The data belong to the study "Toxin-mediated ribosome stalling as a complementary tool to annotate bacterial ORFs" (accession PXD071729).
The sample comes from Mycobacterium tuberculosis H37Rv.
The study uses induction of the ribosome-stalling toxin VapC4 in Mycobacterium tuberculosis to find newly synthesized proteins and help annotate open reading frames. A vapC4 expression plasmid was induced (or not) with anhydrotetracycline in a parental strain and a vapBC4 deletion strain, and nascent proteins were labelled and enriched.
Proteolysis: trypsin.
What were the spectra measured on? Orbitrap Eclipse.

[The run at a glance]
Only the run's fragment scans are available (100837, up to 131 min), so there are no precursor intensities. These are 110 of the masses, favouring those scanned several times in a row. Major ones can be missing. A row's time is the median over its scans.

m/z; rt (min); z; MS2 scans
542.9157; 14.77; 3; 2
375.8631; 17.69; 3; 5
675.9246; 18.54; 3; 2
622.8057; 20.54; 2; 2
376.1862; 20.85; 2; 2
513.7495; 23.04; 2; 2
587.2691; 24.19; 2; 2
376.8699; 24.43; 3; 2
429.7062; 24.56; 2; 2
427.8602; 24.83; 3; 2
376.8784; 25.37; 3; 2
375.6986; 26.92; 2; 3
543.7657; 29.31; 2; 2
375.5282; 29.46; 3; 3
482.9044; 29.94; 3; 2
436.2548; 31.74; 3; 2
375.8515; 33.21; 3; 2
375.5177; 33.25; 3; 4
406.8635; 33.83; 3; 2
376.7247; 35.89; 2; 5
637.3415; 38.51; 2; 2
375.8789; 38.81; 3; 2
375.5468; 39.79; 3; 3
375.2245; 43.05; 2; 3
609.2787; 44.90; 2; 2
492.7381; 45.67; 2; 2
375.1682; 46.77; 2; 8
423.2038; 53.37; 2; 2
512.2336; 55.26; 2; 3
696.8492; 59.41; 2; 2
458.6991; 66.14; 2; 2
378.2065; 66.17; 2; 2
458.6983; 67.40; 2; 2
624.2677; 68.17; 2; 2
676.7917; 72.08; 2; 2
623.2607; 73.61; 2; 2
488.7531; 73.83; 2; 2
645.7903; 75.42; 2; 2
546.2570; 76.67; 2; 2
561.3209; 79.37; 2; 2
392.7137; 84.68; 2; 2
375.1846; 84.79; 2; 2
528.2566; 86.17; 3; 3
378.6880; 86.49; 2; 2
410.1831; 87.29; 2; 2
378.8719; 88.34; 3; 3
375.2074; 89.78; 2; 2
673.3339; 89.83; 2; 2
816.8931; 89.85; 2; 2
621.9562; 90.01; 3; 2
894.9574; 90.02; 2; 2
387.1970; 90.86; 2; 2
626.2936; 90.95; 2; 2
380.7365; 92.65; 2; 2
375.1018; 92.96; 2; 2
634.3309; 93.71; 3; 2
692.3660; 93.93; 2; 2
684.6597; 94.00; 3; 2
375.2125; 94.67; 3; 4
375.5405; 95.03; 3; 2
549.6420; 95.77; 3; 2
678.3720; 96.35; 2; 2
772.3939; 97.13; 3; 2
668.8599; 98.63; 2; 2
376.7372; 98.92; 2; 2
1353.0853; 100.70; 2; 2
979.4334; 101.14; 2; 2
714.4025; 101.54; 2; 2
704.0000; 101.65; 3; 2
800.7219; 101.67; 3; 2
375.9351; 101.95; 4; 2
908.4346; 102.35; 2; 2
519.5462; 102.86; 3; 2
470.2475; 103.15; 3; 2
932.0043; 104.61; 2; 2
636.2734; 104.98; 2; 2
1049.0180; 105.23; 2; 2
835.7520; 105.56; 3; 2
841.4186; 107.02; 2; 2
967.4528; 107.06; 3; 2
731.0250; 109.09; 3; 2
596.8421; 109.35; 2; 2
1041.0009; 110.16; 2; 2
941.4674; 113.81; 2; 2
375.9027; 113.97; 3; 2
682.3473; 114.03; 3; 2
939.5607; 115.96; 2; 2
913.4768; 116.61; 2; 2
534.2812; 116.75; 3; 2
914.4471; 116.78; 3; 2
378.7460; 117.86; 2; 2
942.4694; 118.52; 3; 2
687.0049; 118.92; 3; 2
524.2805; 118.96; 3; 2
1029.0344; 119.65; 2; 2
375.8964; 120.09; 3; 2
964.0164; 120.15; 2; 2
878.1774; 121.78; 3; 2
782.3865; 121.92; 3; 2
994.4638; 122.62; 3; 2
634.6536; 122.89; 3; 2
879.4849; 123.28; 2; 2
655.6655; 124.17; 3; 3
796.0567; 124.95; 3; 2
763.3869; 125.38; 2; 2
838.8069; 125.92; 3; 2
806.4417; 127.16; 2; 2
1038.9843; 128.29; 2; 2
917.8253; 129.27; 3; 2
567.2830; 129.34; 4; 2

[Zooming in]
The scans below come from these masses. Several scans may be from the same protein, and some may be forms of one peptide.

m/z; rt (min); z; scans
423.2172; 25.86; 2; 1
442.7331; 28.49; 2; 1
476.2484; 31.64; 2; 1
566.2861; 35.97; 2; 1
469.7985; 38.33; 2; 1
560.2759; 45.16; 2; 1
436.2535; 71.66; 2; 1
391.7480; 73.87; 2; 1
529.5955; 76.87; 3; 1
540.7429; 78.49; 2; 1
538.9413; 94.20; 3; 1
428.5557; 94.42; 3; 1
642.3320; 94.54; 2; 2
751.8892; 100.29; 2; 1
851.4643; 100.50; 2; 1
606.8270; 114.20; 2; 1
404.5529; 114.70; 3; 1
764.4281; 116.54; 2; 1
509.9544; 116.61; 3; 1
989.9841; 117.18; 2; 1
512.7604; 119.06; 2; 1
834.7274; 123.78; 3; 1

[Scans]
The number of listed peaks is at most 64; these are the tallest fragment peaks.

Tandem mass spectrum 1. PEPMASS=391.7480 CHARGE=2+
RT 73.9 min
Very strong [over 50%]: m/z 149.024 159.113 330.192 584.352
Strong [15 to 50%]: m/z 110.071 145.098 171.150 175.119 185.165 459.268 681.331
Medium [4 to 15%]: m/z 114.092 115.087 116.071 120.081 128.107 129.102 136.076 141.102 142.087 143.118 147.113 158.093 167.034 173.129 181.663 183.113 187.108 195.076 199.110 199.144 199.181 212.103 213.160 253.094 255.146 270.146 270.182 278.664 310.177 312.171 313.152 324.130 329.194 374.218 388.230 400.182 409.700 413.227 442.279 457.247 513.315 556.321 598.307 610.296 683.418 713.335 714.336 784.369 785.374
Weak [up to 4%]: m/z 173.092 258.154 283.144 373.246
Assignment: VVAALGPR
Probability: 99%
Protein: Conserved protein (Rv3463, I6X7D4)
Marked peaks: 158.093 y1-NH3, 171.150 a2, 175.119 y1, 199.144 b2, 255.146 y2-NH3, 270.182 b3, 312.171 y3-NH3, 329.194 y3, 442.279 y4, 513.315 y5, 584.352 y6, 683.418 y7
Another precursor seems to contribute: SVVTADGQTHR (3+), giving 187.108 b2, 413.227 y3, 598.307 y5, 713.335 y6, 784.369 y7

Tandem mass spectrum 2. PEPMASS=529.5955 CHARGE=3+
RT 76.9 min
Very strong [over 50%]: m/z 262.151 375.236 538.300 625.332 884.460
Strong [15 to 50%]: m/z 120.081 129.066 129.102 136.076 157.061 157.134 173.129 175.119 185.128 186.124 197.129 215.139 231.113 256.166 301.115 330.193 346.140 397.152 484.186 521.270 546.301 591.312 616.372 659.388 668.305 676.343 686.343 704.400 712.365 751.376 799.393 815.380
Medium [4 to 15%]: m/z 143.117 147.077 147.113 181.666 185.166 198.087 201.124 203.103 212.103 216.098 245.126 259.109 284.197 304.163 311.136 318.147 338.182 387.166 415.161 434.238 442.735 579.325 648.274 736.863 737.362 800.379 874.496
Assignment: TNC[+57.0215]AAGKPSSGPNLGR
Probability: 90%
Protein: Conserved protein (Rv3463, I6X7D4)
Marked peaks: 175.119 y1, 198.087 b2-H2O, 216.098 b2, 442.735 y9^2, 686.343 y14^2, 800.379 b8, 884.460 y9

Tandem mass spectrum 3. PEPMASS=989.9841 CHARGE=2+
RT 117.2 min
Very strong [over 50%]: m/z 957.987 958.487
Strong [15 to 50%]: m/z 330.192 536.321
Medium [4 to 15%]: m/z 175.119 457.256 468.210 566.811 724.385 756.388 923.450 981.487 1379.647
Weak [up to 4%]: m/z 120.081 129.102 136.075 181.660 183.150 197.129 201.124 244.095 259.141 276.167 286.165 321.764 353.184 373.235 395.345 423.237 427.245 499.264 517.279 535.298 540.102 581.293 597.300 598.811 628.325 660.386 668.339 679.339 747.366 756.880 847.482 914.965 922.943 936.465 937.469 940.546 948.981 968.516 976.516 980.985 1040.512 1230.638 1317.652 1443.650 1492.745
Assignment: [-17.0265]-QLQDLSDREM[+15.9949]LDLFTR
Probability: 99%
Protein: Thioesterase TesA (tesA, P9WQD5)
Marked peaks: 120.081 F immonium, 175.119 y1, 197.129 a2, 259.141 y2-NH3, 276.167 y2, 353.184 b3, 423.237 y3, 468.210 b4, 536.321 y4, 566.811 y9-CH4SO^2, 581.293 b5, 598.811 y9^2, 724.385 y12-CH4SO^2, 756.388 y12^2, 957.987 precursor-CH4SO^2, 958.487 precursor-CH4SO^2+i, 976.516 y8-CH4SO, 980.985 precursor-H2O^2, 1040.512 y8, 1379.647 b12-CH4SO, 1443.650 b12

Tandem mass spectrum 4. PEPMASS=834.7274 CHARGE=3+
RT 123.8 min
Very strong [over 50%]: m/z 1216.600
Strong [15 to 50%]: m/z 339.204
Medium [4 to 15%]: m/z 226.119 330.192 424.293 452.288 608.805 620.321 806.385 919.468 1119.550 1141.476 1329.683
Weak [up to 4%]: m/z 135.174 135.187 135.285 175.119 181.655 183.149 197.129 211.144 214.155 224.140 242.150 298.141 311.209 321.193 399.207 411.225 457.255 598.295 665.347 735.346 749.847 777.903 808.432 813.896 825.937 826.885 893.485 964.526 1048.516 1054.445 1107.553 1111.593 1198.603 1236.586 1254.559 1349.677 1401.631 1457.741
Assignment: EGDSDSFAMVIIEGNQPLGDAAHK selected as M+1
Probability: 60%
Protein: Siderophore exporter MmpL4 (mmpL4, P9WJV3), if the peptide is right
Marked peaks: 598.295 y6, 808.432 y8, 919.468 y9-NH3, 1048.516 y20-NH3^2, 1107.553 y11, 1236.586 y12, 1349.677 y13

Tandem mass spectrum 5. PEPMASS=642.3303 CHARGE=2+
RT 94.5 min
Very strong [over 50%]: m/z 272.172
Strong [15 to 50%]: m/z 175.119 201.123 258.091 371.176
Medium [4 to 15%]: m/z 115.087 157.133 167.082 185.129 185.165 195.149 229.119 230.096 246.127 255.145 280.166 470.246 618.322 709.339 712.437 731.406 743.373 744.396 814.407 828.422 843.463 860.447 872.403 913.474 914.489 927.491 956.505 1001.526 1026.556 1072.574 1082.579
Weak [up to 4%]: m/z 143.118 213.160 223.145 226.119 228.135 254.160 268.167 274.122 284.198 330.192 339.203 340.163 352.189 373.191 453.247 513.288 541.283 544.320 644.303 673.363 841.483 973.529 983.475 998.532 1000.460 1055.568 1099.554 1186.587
Assignment: IAVQYPGQHDR
Probability: 90%
Protein: Thioesterase TesA (tesA, P9WQD5)
Marked peaks: 157.133 a2, 175.119 y1, 185.129 b2, 284.198 b3, 709.339 y6, 872.403 y7, 1000.460 y8

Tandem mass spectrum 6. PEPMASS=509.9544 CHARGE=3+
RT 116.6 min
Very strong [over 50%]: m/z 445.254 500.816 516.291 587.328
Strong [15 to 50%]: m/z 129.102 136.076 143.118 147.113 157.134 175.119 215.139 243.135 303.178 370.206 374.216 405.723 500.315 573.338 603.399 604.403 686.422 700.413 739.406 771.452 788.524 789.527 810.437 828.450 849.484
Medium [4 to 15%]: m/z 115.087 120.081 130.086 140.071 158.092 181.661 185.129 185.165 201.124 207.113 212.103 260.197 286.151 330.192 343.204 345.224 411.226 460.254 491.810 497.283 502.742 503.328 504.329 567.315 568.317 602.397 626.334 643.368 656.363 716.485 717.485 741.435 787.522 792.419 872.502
Assignment: LEGTLAATALAAAAGAR
Probability: 99%
Protein: Inactive dihydropteroate synthase 2 (folP2, P9WNC9)
Marked peaks: 157.134 int(LA-CO), 158.092 y1-NH3, 175.119 y1, 185.129 int(LA), 215.139 a2, 243.135 b2, 286.151 y3-NH3, 303.178 y3, 374.216 y4, 445.254 y5, 516.291 y6, 567.315 b6-H2O, 587.328 y7, 643.368 y15^2, 656.363 b7, 700.413 y8, 739.406 b8-H2O, 771.452 y9, 810.437 b9-H2O, 828.450 b9, 872.502 y10

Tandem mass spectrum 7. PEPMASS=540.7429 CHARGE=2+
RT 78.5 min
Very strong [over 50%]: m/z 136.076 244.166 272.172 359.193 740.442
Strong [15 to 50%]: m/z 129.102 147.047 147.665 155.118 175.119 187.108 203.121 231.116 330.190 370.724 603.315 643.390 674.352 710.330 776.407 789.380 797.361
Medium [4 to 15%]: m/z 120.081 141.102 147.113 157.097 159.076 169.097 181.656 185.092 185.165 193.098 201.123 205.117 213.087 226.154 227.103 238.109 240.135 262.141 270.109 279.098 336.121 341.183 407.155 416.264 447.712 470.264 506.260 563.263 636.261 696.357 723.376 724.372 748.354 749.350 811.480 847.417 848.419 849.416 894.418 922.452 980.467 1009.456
Assignment: DAPSFEAMGR
Probability: 90%
Protein: Siderophore exporter MmpL4 (mmpL4, P9WJV3)
Marked peaks: 120.081 F immonium, 159.076 a2, 175.119 y1, 447.712 y8^2, 563.263 y5, 710.330 y6, 797.361 y7, 894.418 y8
Another precursor seems to contribute: AGYDAPFPDK (2+), giving 147.113 y1, 262.141 y2, 359.193 y3, 407.155 b4, 506.260 y4, 603.315 y5, 674.352 y6, 789.380 y7

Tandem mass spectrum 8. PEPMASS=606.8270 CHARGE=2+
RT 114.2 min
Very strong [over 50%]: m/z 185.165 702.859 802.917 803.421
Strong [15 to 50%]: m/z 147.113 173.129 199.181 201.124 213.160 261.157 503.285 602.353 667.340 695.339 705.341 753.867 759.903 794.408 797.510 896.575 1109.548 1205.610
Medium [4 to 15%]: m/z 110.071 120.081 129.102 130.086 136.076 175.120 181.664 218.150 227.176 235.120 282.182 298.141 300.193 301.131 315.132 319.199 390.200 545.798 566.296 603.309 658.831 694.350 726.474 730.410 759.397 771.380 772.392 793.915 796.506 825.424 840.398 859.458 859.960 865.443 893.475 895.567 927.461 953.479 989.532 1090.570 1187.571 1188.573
Assignment: VLIDPAHDFGK selected as M+1
Probability: 25%
Protein: Inactive dihydropteroate synthase 2 (folP2, P9WNC9), if the peptide is right
Marked peaks: 110.071 H immonium, 120.081 F immonium, 129.102 y1-H2O, 130.086 y1-NH3, 147.113 y1, 185.165 a2, 213.160 b2, 771.380 y7

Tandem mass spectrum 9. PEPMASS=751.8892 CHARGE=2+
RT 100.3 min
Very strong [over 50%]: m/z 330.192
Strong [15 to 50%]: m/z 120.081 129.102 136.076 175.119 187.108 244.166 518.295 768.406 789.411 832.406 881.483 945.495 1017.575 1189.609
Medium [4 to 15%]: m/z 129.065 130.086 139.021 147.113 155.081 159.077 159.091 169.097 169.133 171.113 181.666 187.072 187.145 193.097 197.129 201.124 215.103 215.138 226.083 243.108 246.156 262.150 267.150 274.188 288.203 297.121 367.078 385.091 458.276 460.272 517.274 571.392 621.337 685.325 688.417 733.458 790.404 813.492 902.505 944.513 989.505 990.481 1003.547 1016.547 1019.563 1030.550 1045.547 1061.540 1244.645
Assignment: DVVGETLGVDLTER
Probability: 99%
Protein: Inactive dihydropteroate synthase 2 (folP2, P9WNC9)
Marked peaks: 175.119 y1, 187.108 a2, 215.103 b2, 518.295 y4, 789.411 y7, 902.505 y8, 1003.547 y9, 1189.609 y11

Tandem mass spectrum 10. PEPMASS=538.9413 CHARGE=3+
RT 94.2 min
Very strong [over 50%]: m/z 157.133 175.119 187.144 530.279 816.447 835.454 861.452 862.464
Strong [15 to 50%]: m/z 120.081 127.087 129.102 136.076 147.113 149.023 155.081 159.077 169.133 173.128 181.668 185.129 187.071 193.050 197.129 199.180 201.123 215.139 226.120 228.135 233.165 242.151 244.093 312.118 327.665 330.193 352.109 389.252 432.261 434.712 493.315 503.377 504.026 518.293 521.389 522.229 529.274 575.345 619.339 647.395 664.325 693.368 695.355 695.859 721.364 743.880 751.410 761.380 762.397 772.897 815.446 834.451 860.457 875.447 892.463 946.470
Assignment: AGPGERVDVDTEITR
Probability: 90%
Protein: Inactive dihydropteroate synthase 2 (folP2, P9WNC9)
Marked peaks: 175.119 y1, 226.120 b3, 389.252 y3, 518.293 y4, 619.339 y5, 695.355 y12^2, 695.859 y12^2+i, 743.880 y13^2

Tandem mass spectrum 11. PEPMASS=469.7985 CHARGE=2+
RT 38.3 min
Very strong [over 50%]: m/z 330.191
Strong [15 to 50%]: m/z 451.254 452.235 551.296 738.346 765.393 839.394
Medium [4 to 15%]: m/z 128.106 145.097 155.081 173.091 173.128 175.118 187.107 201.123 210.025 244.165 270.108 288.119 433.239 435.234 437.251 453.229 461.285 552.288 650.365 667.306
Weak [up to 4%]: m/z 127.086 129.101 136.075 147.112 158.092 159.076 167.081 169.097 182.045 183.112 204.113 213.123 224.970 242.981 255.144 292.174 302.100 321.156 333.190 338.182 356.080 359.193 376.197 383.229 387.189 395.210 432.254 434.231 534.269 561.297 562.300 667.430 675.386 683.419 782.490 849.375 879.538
Assignment: RVVAALGPR
Probability: 90%
Protein: Conserved protein (Rv3463, I6X7D4)
Marked peaks: 158.092 y1-NH3, 175.118 y1, 255.144 y2-NH3, 383.229 y8-NH3^2, 461.285 precursor-NH3^2, 667.430 b7, 683.419 y7, 782.490 y8
Another precursor seems to contribute: ATDVVGGYR (2+), giving 173.091 b2, 288.119 b3, 338.182 y2, 387.189 b4, 551.296 y5, 650.365 y6, 765.393 y7

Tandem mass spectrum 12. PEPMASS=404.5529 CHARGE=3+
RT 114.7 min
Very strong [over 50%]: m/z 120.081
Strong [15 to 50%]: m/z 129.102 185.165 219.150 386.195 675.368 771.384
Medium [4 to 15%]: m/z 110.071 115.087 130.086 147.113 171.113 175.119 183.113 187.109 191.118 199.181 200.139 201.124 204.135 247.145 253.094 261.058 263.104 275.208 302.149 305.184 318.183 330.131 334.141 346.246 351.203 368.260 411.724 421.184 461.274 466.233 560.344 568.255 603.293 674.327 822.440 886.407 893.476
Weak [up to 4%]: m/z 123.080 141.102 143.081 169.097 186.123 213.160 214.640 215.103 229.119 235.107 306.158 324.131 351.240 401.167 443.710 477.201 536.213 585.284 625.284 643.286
Assignment: VLIDPAHDFGK
Probability: 99%
Protein: Inactive dihydropteroate synthase 2 (folP2, P9WNC9)
Marked peaks: 110.071 H immonium, 120.081 F immonium, 129.102 y1-H2O, 130.086 y1-NH3, 141.102 int(PA-CO), 147.113 y1, 169.097 int(PA), 185.165 a2, 186.123 y2-H2O, 187.109 y2-NH3, 201.124 int(ID-CO), 204.135 y2, 213.160 b2, 229.119 int(ID), 235.107 int(DF-CO), 253.094 int(HD), 263.104 int(DF), 302.149 y5^2, 306.158 int(PAH), 324.131 int(AHD), 351.203 y3, 386.195 y7^2, 421.184 int(DPAH), 443.710 y8^2, 466.233 y4, 568.255 int(PAHDF), 585.284 y5-H2O, 603.293 y5, 674.327 y6, 771.384 y7, 886.407 y8
Another precursor seems to contribute: FVAAFDVDAKK (3+), giving 247.145 b2, 275.208 y2, 318.183 b3, 346.246 y3, 461.274 y4, 560.344 y5, 675.368 y6, 822.440 y7, 893.476 y8

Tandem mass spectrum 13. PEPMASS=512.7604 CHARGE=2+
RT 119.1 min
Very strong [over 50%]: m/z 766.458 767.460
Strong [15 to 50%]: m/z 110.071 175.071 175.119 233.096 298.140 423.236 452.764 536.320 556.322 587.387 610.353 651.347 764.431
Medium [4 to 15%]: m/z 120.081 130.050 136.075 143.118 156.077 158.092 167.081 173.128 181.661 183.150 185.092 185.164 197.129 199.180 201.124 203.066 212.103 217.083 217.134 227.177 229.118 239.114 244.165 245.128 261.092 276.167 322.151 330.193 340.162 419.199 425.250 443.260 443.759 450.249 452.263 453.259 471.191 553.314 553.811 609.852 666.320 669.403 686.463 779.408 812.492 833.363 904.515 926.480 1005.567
Compared with scan 3, this peptide measures about 954.45 Da lighter. Shared peaks include that scan's y1, y2, y3 and y4.
Assignment: EMLDLFTR
Probability: 99%
Protein: Thioesterase TesA (tesA, P9WQD5)
Marked peaks: 120.081 F immonium, 158.092 y1-NH3, 175.119 y1, 233.096 a2, 261.092 b2, 276.167 y2, 423.236 y3, 471.191 b4-H2O, 536.320 y4, 651.347 y5, 764.431 y6

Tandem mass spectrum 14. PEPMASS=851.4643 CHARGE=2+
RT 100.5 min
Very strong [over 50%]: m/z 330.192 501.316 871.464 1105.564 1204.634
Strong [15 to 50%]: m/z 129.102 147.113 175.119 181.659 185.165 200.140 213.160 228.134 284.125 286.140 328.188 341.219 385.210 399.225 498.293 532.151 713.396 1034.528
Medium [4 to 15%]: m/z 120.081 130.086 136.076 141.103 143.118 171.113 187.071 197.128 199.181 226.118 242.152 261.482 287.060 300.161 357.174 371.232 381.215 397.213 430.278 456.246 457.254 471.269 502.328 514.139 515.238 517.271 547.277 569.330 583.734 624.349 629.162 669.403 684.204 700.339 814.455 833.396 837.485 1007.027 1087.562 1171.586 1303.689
Assignment: LVDAVVAYGTPDAIAAR
Probability: 99%
Protein: Conserved protein (Rv3463, I6X7D4)
Marked peaks: 136.076 Y immonium, 143.118 int(AV-CO), 171.113 int(AV), 175.119 y1, 185.165 a2, 187.071 int(DA), 213.160 b2, 284.125 int(PDA), 286.140 int(VDA), 328.188 b3, 341.219 int(AVVA), 371.232 a4, 381.215 b4-H2O, 385.210 int(VDAV), 399.225 b4, 430.278 y4, 498.293 b5, 501.316 y5, 713.396 y7, 871.464 y9, 1034.528 y10, 1087.562 y11-H2O, 1105.564 y11, 1204.634 y12

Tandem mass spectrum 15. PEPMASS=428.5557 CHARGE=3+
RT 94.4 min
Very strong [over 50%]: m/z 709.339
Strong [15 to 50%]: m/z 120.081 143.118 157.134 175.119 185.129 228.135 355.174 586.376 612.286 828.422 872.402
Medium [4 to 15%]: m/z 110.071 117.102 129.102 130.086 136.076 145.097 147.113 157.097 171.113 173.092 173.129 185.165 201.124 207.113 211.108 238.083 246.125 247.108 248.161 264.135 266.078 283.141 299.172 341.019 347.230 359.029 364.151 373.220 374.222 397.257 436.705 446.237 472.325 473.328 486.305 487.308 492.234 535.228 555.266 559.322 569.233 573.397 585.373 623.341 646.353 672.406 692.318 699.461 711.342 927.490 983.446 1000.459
Same neutral mass as scan 5, at another charge and at about the same time. Shared peaks include that scan's b2, y1, y6, y7 and y8.
Assignment: IAVQYPGQHDR
Probability: 99%
Protein: Thioesterase TesA (tesA, P9WQD5)
Marked peaks: 110.071 H immonium, 136.076 Y immonium, 143.118 int(AV-CO), 157.134 a2, 171.113 int(AV), 175.119 y1, 185.129 b2, 228.135 int(VQ), 283.141 int(PGQ), 299.172 int(AVQ), 355.174 y6^2, 436.705 y7^2, 535.228 int(PGQHD), 555.266 y4, 612.286 y5, 692.318 y6-NH3, 709.339 y6, 872.402 y7, 1000.459 y8

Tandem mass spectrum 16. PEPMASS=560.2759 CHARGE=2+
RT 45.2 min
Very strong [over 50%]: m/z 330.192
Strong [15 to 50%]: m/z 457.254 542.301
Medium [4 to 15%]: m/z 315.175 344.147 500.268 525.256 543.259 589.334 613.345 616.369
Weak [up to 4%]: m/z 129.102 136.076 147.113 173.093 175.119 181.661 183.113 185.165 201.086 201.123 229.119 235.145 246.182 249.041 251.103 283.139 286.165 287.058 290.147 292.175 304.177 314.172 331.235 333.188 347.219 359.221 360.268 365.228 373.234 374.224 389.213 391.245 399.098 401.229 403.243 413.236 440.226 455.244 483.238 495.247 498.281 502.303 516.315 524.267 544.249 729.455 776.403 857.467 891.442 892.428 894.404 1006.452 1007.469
Assignment: LDDYGVPANR
Probability: 99%
Protein: Conserved protein (Rv3463, I6X7D4)
Marked peaks: 136.076 Y immonium, 175.119 y1, 201.123 a2, 229.119 b2, 344.147 b3, 440.226 y4-NH3, 457.254 y4, 613.345 y6, 776.403 y7, 891.442 y8, 1006.452 y9

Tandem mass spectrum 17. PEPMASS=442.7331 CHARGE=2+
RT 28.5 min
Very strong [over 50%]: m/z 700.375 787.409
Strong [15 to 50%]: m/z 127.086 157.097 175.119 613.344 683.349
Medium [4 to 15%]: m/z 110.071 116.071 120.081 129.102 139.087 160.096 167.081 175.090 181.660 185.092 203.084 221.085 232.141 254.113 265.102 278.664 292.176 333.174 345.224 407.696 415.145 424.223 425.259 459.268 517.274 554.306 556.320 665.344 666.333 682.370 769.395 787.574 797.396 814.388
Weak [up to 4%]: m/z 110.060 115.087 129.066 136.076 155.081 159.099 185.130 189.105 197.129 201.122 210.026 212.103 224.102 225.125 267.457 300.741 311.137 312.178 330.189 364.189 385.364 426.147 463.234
Assignment: PSSGPNLGR
Probability: 99%
Protein: Conserved protein (Rv3463, I6X7D4)
Marked peaks: 127.086 int(GP-CO), 155.081 int(GP), 157.097 a2, 167.081 b2-H2O, 175.119 y1, 185.092 b2, 212.103 int(PN), 232.141 y2, 254.113 b3-H2O, 278.664 y5^2, 311.137 b4-H2O, 345.224 y3, 459.268 y4, 556.320 y5, 613.344 y6, 682.370 y7-H2O, 683.349 y7-NH3, 700.375 y7, 769.395 y8-H2O, 787.409 y8

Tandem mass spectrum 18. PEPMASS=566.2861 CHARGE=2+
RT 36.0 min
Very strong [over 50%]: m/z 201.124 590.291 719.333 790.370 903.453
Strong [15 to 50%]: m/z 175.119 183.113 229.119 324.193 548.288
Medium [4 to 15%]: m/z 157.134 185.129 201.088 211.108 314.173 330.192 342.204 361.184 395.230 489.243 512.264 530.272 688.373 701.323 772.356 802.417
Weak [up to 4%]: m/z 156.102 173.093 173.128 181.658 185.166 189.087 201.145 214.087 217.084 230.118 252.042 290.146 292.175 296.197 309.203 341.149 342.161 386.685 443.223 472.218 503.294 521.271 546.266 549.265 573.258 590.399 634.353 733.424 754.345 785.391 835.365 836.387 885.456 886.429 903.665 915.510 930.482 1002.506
Assignment: EVLAETQADR
Probability: 99%
Protein: Probable O-antigen/lipopolysaccharide transport ATP-binding protein ABC transporter RfbE (rfbE, P72047)
Marked peaks: 157.134 int(LA-CO), 173.093 int(AE-CO), 175.119 y1, 185.129 int(LA), 201.088 int(AE), 201.124 a2, 211.108 b2-H2O, 229.119 b2, 290.146 y2, 314.173 int(LAE), 324.193 b3-H2O, 342.204 b3, 361.184 y3, 386.685 y7-H2O^2, 395.230 b4-H2O, 443.223 y8-H2O^2, 472.218 y4-NH3, 489.243 y4, 573.258 y5-NH3, 590.291 y5, 701.323 y6-H2O, 719.333 y6, 772.356 y7-H2O, 790.370 y7, 886.429 y8-NH3, 903.453 y8

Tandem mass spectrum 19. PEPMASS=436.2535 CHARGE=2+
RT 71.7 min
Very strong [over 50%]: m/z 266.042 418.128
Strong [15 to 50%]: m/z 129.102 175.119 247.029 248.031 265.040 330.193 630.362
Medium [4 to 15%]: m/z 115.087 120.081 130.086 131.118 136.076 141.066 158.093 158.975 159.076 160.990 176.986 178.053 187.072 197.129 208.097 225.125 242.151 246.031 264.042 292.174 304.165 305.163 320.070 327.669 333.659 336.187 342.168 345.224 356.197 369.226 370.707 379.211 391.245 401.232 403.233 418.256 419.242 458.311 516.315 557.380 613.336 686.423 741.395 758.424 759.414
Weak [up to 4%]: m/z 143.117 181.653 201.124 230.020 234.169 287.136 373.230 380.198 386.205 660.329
Assignment: LQNLVER
Probability: 99%
Protein: Probable O-antigen/lipopolysaccharide transport ATP-binding protein ABC transporter RfbE (rfbE, P72047)
Marked peaks: 158.093 y1-NH3, 175.119 y1, 225.125 b2-NH3, 242.151 b2, 287.136 y2-NH3, 304.165 y2, 356.197 b3, 370.707 y6-H2O^2, 386.205 y3-NH3, 403.233 y3, 516.315 y4, 613.336 y5-NH3, 630.362 y5, 741.395 y6-NH3, 758.424 y6

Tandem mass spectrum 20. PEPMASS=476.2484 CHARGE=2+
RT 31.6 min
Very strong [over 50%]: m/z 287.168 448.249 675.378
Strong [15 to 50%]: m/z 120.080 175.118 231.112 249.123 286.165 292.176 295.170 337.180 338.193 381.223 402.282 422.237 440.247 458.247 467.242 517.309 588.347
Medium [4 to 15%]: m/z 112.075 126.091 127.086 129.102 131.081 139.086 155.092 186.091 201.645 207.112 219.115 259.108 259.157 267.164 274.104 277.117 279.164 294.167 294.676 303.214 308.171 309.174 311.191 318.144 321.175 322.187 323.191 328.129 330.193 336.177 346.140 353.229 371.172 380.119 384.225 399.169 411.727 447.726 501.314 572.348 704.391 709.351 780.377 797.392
Assignment: EFSADVKR
Probability: 99%
Protein: Thioesterase TesA (tesA, P9WQD5)
Marked peaks: 120.080 F immonium, 175.118 y1, 249.123 a2, 259.108 b2-H2O, 259.157 y4^2, 274.104 int(SAD), 277.117 b2, 286.165 y5-NH3^2, 294.676 y5^2, 303.214 y2, 338.193 y6^2, 346.140 b3-H2O, 402.282 y3, 411.727 y7^2, 467.242 precursor-H2O^2, 517.309 y4, 588.347 y5, 675.378 y6

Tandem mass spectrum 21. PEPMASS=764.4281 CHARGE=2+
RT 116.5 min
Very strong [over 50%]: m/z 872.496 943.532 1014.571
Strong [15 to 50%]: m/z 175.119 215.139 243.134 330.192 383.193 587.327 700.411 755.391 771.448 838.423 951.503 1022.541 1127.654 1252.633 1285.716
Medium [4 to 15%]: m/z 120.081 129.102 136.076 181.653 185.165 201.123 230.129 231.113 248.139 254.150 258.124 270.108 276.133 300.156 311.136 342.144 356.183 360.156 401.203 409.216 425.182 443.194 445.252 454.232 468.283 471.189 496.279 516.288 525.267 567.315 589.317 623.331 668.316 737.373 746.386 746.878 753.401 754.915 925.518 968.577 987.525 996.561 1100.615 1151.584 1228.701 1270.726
Same neutral mass as scan 6, at another charge and at about the same time. Shared peaks include scan 6's b2, y1, y5, y6, y7, y8, y9 and y10.
Assignment: LEGTLAATALAAAAGAR
Probability: 99%
Protein: Inactive dihydropteroate synthase 2 (folP2, P9WNC9)
Marked peaks: 175.119 y1, 215.139 a2, 243.134 b2, 300.156 b3, 383.193 b4-H2O, 401.203 b4, 445.252 y5, 496.279 b5-H2O, 516.288 y6, 567.315 b6-H2O, 587.327 y7, 700.411 y8, 771.448 y9, 872.496 y10, 925.518 y11-H2O, 943.532 y11, 996.561 y12-H2O, 1014.571 y12, 1127.654 y13, 1228.701 y14, 1285.716 y15

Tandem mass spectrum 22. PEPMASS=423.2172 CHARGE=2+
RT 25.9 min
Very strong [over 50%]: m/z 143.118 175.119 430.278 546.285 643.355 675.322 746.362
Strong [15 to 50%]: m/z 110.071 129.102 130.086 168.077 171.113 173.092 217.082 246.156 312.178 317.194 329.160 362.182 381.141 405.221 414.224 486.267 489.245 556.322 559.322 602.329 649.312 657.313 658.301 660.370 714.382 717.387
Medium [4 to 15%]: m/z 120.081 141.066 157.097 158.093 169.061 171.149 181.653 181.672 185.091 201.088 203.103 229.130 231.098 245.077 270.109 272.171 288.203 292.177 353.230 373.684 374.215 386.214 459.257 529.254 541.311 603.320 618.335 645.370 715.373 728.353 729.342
Assignment: VAESFHR
Probability: 99%
Protein: Conserved protein (Rv3463, I6X7D4)
Marked peaks: 110.071 H immonium, 120.081 F immonium, 143.118 a2, 158.093 y1-NH3, 171.113 b2, 175.119 y1, 312.178 y2, 329.160 y5-H2O^2, 373.684 y6^2, 529.254 y4-NH3, 546.285 y4, 657.313 y5-H2O, 658.301 y5-NH3, 675.322 y5, 728.353 y6-H2O, 729.342 y6-NH3, 746.362 y6

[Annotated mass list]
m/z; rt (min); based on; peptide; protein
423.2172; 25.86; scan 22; VAESFHR; Conserved protein (I6X7D4)
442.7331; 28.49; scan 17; PSSGPNLGR; Conserved protein (I6X7D4)
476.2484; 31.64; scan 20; EFSADVKR; tesA
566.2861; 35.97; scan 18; EVLAETQADR; rfbE
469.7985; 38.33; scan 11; RVVAALGPR; Conserved protein (I6X7D4)
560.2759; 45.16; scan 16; LDDYGVPANR; Conserved protein (I6X7D4)
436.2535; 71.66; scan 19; LQNLVER; rfbE
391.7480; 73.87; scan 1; VVAALGPR; Conserved protein (I6X7D4)
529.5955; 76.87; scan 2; TNC[+57.0215]AAGKPSSGPNLGR; Conserved protein (I6X7D4)
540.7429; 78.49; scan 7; DAPSFEAMGR; mmpL4
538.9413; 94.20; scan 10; AGPGERVDVDTEITR; folP2
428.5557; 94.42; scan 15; IAVQYPGQHDR; tesA
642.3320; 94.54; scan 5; IAVQYPGQHDR; tesA
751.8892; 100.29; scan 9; DVVGETLGVDLTER; folP2
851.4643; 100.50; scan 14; LVDAVVAYGTPDAIAAR; Conserved protein (I6X7D4)
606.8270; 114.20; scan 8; VLIDPAHDFGK selected as M+1 (only a guess); folP2, if the peptide is right
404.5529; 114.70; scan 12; VLIDPAHDFGK; folP2
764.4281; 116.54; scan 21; LEGTLAATALAAAAGAR; folP2
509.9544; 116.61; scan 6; LEGTLAATALAAAAGAR; folP2
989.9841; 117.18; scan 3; [-17.0265]-QLQDLSDREM[+15.9949]LDLFTR; tesA
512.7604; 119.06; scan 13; EMLDLFTR; tesA
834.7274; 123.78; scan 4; EGDSDSFAMVIIEGNQPLGDAAHK selected as M+1 (uncertain); mmpL4, if the peptide is right

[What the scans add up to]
- Scans 1, 2, 11, 14, 16, 17 and 22: 7 peptides of Conserved protein (Rv3463, I6X7D4). These scans cover residues 2-17, 81-87, 125-143 and 232-248 of its 285 residues.
- Scans 3, 5, 13, 15 and 20: 4 peptides of Thioesterase TesA (tesA, P9WQD5). These scans cover residues 50-68 and 142-157 of its 261 residues.
- Scans 6, 9, 10, 12 and 21: 4 peptides of Inactive dihydropteroate synthase 2 (folP2, P9WNC9). These scans cover residues 89-103, 214-224 and 254-284 of its 318 residues. Scan 8 may belong here too.
- Scans 18 and 19: 2 peptides of Probable O-antigen/lipopolysaccharide transport ATP-binding protein ABC transporter RfbE (rfbE, P72047). These scans cover residues 200-206 and 259-268 of its 273 residues.